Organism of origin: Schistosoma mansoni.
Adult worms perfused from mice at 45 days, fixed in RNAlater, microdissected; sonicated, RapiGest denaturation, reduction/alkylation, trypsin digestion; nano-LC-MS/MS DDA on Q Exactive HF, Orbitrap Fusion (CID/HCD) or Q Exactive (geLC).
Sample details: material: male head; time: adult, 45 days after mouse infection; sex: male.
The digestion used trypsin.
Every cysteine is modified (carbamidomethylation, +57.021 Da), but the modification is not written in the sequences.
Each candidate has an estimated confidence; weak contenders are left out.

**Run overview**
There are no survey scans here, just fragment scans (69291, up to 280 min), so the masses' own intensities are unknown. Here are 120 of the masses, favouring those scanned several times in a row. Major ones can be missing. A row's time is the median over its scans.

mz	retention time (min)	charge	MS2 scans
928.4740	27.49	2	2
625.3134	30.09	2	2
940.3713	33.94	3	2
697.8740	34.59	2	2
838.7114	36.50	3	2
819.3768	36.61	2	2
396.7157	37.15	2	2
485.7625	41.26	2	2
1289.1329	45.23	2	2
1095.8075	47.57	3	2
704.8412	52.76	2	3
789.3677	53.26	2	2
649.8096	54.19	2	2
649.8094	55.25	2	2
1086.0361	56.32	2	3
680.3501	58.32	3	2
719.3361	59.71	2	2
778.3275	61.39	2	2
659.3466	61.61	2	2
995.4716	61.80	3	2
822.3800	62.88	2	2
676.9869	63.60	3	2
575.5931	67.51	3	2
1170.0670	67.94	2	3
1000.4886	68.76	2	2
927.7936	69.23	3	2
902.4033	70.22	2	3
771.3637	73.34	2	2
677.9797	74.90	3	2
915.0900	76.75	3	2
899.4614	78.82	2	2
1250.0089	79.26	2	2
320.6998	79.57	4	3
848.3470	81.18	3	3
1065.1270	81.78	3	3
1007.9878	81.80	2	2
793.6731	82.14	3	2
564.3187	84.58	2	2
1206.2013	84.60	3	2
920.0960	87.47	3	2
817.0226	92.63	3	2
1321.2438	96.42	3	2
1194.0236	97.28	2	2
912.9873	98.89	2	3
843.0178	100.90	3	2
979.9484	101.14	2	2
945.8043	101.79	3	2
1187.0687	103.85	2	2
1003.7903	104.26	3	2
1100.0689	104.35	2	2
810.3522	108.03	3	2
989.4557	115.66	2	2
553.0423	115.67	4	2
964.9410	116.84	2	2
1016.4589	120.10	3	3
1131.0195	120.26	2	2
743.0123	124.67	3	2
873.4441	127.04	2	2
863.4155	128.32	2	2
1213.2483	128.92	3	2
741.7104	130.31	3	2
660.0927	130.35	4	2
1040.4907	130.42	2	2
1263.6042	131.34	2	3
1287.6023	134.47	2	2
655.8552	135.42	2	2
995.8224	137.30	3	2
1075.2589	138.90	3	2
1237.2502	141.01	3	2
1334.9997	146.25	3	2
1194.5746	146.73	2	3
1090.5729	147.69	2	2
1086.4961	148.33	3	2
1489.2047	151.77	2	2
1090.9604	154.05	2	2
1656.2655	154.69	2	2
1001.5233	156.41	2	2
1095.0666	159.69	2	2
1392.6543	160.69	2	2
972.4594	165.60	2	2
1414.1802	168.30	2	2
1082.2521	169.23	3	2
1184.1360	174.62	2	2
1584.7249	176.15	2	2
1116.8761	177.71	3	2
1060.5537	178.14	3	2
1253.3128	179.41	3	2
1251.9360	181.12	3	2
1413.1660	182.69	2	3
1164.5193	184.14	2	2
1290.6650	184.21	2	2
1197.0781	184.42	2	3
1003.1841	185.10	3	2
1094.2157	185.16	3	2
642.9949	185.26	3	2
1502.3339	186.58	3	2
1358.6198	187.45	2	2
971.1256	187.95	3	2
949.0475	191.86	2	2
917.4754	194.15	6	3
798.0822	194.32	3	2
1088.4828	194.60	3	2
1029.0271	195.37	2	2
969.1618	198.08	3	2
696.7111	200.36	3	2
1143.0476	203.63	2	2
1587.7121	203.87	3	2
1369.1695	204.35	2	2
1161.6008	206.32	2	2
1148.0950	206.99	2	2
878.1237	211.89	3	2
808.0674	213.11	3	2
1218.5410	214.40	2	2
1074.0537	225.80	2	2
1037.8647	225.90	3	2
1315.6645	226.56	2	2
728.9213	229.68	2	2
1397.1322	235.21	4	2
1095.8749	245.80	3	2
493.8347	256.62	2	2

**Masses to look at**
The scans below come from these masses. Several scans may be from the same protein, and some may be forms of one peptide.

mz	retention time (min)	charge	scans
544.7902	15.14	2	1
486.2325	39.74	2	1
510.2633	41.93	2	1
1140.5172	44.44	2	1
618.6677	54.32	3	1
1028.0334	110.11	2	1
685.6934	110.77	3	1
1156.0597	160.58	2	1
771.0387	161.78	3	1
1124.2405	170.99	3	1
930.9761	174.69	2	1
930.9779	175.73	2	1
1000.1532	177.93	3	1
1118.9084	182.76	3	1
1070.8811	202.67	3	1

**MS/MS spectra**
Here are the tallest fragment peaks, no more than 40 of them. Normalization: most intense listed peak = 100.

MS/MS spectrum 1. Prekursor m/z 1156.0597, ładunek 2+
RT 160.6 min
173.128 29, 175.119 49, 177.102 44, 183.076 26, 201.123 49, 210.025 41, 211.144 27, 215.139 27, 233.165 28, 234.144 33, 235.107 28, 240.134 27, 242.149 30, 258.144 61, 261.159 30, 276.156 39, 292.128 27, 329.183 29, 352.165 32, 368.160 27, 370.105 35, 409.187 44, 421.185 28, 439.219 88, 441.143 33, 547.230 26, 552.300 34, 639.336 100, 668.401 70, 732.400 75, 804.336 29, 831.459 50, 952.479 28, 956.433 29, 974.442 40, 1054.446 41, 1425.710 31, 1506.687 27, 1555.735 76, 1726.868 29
Peak labels:
177.102: a(2)
258.144: y(2)-H2O
276.156: y(2)
292.128: int(SFG)
352.165: b(3)
421.185: b(4)-H2O
439.219: y(3)
552.300: y(4)
639.336: y(5)
1555.735: y(14)
Suggested sequence: GFFSFGLGSDKTDEAISLYEK
P(correct): 0.90

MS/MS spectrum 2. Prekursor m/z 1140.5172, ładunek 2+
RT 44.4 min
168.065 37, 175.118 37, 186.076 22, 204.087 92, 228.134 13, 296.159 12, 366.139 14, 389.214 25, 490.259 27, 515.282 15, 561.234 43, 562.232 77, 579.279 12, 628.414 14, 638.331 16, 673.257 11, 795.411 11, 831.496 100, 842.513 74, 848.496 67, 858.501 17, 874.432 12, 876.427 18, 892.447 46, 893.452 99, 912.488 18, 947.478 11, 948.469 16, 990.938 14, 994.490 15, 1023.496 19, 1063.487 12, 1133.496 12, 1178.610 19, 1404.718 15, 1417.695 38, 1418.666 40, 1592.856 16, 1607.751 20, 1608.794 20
Peak labels: none
Suggested sequence: unassigned

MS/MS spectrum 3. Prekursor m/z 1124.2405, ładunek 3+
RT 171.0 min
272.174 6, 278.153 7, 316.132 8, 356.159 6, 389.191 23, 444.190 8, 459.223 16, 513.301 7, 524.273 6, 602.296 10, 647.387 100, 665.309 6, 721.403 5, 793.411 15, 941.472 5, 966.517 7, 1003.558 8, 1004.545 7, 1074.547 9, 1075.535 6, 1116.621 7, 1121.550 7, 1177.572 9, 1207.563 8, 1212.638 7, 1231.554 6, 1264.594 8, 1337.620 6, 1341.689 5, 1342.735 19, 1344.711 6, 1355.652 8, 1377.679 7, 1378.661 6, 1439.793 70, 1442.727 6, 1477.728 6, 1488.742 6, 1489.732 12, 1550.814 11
Peak labels:
316.132: int(M(+15.99)PA)
444.190: int(PAM(+15.99)Q)
513.301: b(5)
647.387: y(5)
793.411: b(14)^2+
966.517: b(9)
1003.558: y(8)
1116.621: y(9)
1212.638: b(11)
1341.689: b(12)
1342.735: y(11)
1439.793: y(12)
1488.742: b(13)
1550.814: y(13)-NH3
Suggested sequence: KLVGDPNLEFVEM(+15.99)PAM(+15.99)QPPEIQIDPYLVR
P(correct): 0.90

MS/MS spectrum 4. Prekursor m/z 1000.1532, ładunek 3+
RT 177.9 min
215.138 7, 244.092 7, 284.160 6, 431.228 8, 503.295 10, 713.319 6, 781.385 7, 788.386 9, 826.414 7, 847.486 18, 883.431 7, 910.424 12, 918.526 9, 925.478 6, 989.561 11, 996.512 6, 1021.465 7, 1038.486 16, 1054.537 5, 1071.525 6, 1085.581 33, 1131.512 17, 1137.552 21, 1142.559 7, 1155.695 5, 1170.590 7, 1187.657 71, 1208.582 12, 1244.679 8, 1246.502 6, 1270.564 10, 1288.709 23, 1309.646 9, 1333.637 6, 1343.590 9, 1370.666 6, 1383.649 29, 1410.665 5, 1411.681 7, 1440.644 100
Peak labels:
503.295: y(4)
781.385: y(6)
910.424: y(7)
1021.465: y(8)-NH3
1038.486: y(8)
1137.552: y(9)
1142.559: b(10)
1208.582: y(10)
1309.646: y(11)
1370.666: b(12)
1410.665: y(12)
Suggested sequence: KLSEALEQENVEAFTTAVQEYDNITR
P(correct): 0.90

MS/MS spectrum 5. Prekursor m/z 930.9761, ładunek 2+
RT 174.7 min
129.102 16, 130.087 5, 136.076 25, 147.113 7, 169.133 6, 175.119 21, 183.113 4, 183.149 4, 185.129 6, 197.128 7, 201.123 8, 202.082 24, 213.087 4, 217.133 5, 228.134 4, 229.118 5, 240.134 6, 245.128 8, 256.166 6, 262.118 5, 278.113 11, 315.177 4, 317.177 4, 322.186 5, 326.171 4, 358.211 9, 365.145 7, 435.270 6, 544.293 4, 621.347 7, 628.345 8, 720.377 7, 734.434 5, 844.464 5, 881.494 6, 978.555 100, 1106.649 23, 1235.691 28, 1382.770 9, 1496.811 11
Peak labels:
136.076: immonium Y
175.119: y(1)
202.082: b(2)
217.133: int(PF-CO)
245.128: int(PF)
262.118: int(NF)
278.113: int(NY)
322.186: y(2)
358.211: int(PFL)
365.145: b(3)
435.270: y(3)
544.293: int(PFLW)
621.347: y(4)
734.434: y(5)
881.494: y(6)
978.555: y(7)
1106.649: y(8)
1235.691: y(9)
1382.770: y(10)
1496.811: y(11)
Suggested sequence: SNYNFEKPFLWLFR
P(correct): 0.99

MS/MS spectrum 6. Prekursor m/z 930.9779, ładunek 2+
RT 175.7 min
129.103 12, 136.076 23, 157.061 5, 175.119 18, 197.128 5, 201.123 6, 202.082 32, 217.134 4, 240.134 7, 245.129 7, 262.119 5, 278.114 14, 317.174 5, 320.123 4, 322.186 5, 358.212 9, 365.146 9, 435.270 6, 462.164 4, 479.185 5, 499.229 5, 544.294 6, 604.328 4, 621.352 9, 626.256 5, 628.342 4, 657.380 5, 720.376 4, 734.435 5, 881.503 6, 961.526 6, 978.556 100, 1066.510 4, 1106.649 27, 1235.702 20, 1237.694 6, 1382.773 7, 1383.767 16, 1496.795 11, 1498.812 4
The same precursor as scan 5. Recurring here: that scan's y(4), y(5), y(6), y(7), y(8), y(9), y(10) and y(11).
Peak labels:
136.076: immonium Y
175.119: y(1)
202.082: b(2)
217.134: int(PF-CO)
245.129: int(PF)
262.119: int(NF)
278.114: int(NY)
322.186: y(2)
358.212: int(PFL)
365.146: b(3)
435.270: y(3)
462.164: b(4)-NH3
479.185: b(4)
544.294: int(PFLW)
604.328: y(4)-NH3
621.352: y(4)
626.256: b(5)
657.380: int(PFLWL)
734.435: y(5)
881.503: y(6)
961.526: y(7)-NH3
978.556: y(7)
1106.649: y(8)
1235.702: y(9)
1382.773: y(10)
1496.795: y(11)
Suggested sequence: SNYNFEKPFLWLFR
P(correct): 0.99

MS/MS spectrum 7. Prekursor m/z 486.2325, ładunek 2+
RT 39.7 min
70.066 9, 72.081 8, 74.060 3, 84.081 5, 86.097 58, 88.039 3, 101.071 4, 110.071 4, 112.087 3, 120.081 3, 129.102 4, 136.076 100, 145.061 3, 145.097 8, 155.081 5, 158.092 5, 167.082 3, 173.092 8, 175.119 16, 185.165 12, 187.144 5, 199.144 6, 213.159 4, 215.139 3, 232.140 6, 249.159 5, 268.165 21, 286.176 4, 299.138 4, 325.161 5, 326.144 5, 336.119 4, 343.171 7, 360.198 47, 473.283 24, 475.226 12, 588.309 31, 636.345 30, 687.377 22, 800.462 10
Peak labels:
86.097: immonium L/I
88.039: a(1)
101.071: immonium Q
112.087: immonium R-NH3
136.076: immonium Y
145.061: a(2)
158.092: y(1)-NH3
175.119: y(1)
232.140: y(2)
336.119: b(3)
343.171: y(3)-NH3
360.198: y(3)
473.283: y(4)
636.345: y(5)
Suggested sequence: DGYYIQGR
P(correct): 0.99
Probably co-isolated: ATLVLDGQR (2+, m/z 486.78): b(2) 173.092, b(3) 286.176, y(4) 475.226, y(5) 588.309, y(6) 687.377, y(7) 800.462

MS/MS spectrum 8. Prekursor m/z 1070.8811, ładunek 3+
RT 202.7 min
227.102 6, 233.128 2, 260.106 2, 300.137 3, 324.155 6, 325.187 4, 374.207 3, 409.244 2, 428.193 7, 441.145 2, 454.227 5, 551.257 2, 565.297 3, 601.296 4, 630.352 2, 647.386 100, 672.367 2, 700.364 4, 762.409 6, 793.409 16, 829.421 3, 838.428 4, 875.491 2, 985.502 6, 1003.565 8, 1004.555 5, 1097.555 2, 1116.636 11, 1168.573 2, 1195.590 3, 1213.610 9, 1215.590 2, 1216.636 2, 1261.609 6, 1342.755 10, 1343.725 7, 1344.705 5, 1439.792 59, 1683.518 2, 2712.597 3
Compared with scan 3, the neutral mass is about 160.08 Da lighter. Shared peaks include scan 3's y(5), y(8), y(9), y(11) and y(12).
Peak labels:
227.102: int(PE)
260.106: int(MQ)
300.137: int(MPA)
324.155: int(PPE)
325.187: int(PNL)
374.207: int(PYL)
428.193: int(PAMQ)
454.227: int(PNLE)
565.297: int(PPEIQ)
601.296: int(PNLEF)
630.352: y(5)-NH3
647.386: y(5)
700.364: int(PNLEFV)
762.409: y(6)
838.428: b(8)
875.491: y(7)
985.502: b(9)
1003.565: y(8)
1116.636: y(9)
1195.590: b(11)-H2O
1213.610: b(11)
1342.755: y(11)
1439.792: y(12)
Suggested sequence: LVGDPNLEFVEMPAMQPPEIQIDPYLVR
P(correct): 0.90

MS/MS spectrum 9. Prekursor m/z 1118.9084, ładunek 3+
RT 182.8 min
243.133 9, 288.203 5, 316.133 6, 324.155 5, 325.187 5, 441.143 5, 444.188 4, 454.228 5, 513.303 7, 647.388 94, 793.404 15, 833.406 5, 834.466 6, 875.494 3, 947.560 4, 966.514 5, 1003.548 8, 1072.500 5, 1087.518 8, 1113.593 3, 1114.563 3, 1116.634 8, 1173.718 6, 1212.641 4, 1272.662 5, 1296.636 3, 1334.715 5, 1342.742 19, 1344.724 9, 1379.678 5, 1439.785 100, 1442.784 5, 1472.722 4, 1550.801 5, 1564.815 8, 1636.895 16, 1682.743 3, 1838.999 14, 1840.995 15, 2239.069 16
Compared with scan 3, the neutral mass is about 16.00 Da lighter. Recurring here: scan 3's b(9), b(11), b(14)^2+, y(5), y(8), y(9), y(11) and y(12).
Peak labels:
243.133: int(LE)
316.133: int(M(+15.99)PA)
324.155: int(PPE)
325.187: int(PNL)
454.228: int(PNLE)
513.303: b(5)
647.388: y(5)
793.404: b(14)^2+
875.494: y(7)
966.514: b(9)
1003.548: y(8)
1113.593: b(10)
1116.634: y(9)
1212.641: b(11)
1342.742: y(11)
1439.785: y(12)
1550.801: y(13)-NH3
2239.069: b(20)
Suggested sequence: KLVGDPNLEFVEM(+15.99)PAMQPPEIQIDPYLVR
P(correct): 0.55
Could also be: KLVGDPNLEFVEMPAM(+15.99)QPPEIQIDPYLVR (0.35)
The doubt is over which residue is modified.

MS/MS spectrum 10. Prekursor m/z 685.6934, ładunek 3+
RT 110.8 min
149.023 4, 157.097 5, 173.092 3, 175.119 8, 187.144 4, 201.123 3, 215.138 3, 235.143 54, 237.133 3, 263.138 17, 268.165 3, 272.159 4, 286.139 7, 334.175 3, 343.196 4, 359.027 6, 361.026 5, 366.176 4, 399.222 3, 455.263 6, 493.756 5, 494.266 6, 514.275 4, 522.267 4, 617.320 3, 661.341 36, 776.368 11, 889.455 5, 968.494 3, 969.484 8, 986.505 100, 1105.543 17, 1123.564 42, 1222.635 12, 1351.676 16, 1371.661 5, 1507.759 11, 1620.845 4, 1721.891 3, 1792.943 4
Peak labels:
157.097: int(GV)
173.092: int(AT)
175.119: y(1)
187.144: int(TL-CO)
215.138: int(TL)
235.143: a(2)
237.133: int(VH)
263.138: b(2)
272.159: int(VAT)
286.139: int(GVE)
334.175: b(3)
343.196: int(ATLG)
366.176: int(EVH)
399.222: int(LGVE)
493.756: y(8)^2+
514.275: y(4)
661.341: y(5)
776.368: y(6)
889.455: y(7)
968.494: y(8)-H2O
969.484: y(8)-NH3
986.505: y(8)
1105.543: y(9)-H2O
1123.564: y(9)
1222.635: y(10)
1351.676: y(11)
1507.759: y(13)
1620.845: y(14)
1721.891: y(15)
1792.943: y(16)
Suggested sequence: YVATLGVEVHPLDFHTTR
P(correct): 0.99

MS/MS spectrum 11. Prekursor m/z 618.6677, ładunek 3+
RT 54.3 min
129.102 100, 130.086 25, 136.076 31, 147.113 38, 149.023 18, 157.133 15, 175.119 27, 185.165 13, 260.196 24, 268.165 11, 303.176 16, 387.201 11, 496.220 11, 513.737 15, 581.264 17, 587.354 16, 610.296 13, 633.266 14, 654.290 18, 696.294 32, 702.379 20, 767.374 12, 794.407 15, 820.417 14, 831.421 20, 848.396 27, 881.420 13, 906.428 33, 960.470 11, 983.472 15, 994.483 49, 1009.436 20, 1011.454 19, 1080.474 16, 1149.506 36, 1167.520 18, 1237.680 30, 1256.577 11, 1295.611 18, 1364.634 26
Peak labels:
129.102: y(1)-H2O
130.086: y(1)-NH3
136.076: immonium Y
147.113: y(1)
260.196: y(2)
610.296: b(6)
848.396: b(8)
983.472: a(9)
1011.454: b(9)
1295.611: b(12)
1364.634: b(13)-H2O
Suggested sequence: SKHDAATHYVNASLVLK
P(correct): 0.90

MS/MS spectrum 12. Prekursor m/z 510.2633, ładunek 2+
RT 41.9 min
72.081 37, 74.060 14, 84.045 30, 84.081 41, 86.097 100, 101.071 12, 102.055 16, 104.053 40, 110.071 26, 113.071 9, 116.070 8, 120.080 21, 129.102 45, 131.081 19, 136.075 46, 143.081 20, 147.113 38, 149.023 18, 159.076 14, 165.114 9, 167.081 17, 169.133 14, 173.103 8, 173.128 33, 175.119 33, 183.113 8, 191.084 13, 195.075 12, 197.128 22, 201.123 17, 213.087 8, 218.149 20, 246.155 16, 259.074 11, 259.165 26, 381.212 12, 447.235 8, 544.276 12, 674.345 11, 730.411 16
Peak labels:
84.045: immonium E-H2O
84.081: immonium K-NH3
86.097: immonium L/I
102.055: immonium E
104.053: immonium M
129.102: y(1)-H2O
131.081: a(2)
147.113: y(1)
159.076: b(2)
730.411: y(6)
Suggested sequence: ASMENNLLK
P(correct): 0.90

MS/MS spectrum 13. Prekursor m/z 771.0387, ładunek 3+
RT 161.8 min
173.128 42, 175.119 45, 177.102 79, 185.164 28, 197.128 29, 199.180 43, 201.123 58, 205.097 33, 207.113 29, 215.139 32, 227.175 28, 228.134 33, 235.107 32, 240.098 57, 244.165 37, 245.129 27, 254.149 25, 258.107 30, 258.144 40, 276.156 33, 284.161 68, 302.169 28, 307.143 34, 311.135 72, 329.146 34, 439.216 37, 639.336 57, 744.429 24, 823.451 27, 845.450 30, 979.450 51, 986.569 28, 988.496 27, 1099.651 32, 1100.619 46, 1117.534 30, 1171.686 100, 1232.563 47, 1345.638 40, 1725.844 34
Same neutral mass as scan 1, in a different charge state. Recurring here: scan 1's y(2), y(3) and y(5).
Peak labels:
177.102: a(2)
205.097: b(2)
228.134: int(GLG)
258.144: y(2)-H2O
276.156: y(2)
439.216: y(3)
639.336: y(5)
823.451: y(7)
1725.844: y(16)
Suggested sequence: GFFSFGLGSDKTDEAISLYEK
P(correct): 0.90

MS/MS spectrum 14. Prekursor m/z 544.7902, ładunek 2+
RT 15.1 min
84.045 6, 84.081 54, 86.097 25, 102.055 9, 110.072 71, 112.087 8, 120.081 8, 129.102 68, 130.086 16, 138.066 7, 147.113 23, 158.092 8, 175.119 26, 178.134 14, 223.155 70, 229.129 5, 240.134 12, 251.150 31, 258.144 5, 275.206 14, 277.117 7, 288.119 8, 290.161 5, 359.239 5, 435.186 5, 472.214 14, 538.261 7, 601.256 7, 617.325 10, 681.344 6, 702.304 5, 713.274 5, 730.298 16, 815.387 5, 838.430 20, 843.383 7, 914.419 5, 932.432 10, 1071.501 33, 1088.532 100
Peak labels:
84.045: immonium E-H2O
84.081: immonium K-NH3
86.097: immonium L/I
102.055: immonium E
110.072: immonium H
120.081: immonium F
129.102: y(1)-H2O
130.086: y(1)-NH3
147.113: y(1)
223.155: a(2)
251.150: b(2)
275.206: y(2)
288.119: int(TGE)
435.186: int(TGEF)
538.261: b(5)
838.430: y(7)
Suggested sequence: HITGEFEKK
P(correct): 0.99
Probably co-isolated: RAEDEELAR (2+, m/z 544.77): y(1) 175.119, y(3) 359.239, b(4) 472.214, b(5) 601.256, y(5) 617.325, b(6) 730.298, b(7) 843.383, b(8) 914.419, y(8) 932.432

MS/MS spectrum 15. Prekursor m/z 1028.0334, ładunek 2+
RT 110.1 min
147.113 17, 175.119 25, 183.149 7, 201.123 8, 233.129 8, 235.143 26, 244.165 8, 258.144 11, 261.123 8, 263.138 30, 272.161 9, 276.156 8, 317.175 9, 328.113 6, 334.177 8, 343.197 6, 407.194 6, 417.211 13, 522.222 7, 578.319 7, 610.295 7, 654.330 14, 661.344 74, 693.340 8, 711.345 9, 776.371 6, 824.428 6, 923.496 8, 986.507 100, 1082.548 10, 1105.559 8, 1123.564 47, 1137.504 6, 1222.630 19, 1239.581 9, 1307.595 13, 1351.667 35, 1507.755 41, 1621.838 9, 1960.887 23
The same neutral mass as scan 10, in a different charge state. The peaks in common include that scan's y(1), y(5), y(6), y(8), y(9), y(10), y(11) and y(13).
Peak labels:
175.119: y(1)
235.143: a(2)
263.138: b(2)
272.161: int(VAT)
334.177: b(3)
343.197: int(ATLG)
417.211: b(4)-H2O
610.295: int(PLDFH)
661.344: y(5)
711.345: int(PLDFHT)
776.371: y(6)
986.507: y(8)
1105.559: y(9)-H2O
1123.564: y(9)
1222.630: y(10)
1351.667: y(11)
1507.755: y(13)
Suggested sequence: YVATLGVEVHPLDFHTTR
P(correct): 0.99

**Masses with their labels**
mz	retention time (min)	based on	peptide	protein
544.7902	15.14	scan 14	HITGEFEKK	GTP-binding nuclear protein (G4V793)
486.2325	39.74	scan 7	DGYYIQGR	GTP-binding nuclear protein (G4V793)
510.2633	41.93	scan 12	ASMENNLLK	Putative soluble NSF attachment protein (SNAP) (A0A3Q0KGK8)
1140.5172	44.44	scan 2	no label	-
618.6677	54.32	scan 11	SKHDAATHYVNASLVLK	Putative soluble NSF attachment protein (SNAP) (A0A3Q0KGK8)
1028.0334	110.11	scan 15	YVATLGVEVHPLDFHTTR	GTP-binding nuclear protein (G4V793)
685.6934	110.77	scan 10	YVATLGVEVHPLDFHTTR	GTP-binding nuclear protein (G4V793)
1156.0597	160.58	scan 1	GFFSFGLGSDKTDEAISLYEK	Putative soluble NSF attachment protein (SNAP) (A0A3Q0KGK8)
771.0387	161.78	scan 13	GFFSFGLGSDKTDEAISLYEK	Putative soluble NSF attachment protein (SNAP) (A0A3Q0KGK8)
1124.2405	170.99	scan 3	KLVGDPNLEFVEM(+15.99)PAM(+15.99)QPPEIQIDPYLVR	GTP-binding nuclear protein (G4V793)
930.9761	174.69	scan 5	SNYNFEKPFLWLFR	GTP-binding nuclear protein (G4V793)
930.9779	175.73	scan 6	SNYNFEKPFLWLFR	GTP-binding nuclear protein (G4V793)
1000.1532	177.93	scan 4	KLSEALEQENVEAFTTAVQEYDNITR	Putative soluble NSF attachment protein (SNAP) (A0A3Q0KGK8)
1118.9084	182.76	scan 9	KLVGDPNLEFVEM(+15.99)PAMQPPEIQIDPYLVR (site uncertain)	GTP-binding nuclear protein (G4V793)
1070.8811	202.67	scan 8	LVGDPNLEFVEMPAMQPPEIQIDPYLVR	GTP-binding nuclear protein (G4V793)

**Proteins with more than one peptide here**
- Scans 1, 4, 11, 12 and 13: 4 peptides of Putative soluble NSF attachment protein (SNAP) (A0A3Q0KGK8). These scans cover residues 22-42, 72-88, 186-194 and 245-270 of its 293 residues.
- Scans 3, 5, 6, 7, 8, 9, 10, 14 and 15: 6 peptides of GTP-binding nuclear protein (G4V793). These scans cover residues 29-55, 76-83 and 152-194 of its 216 residues.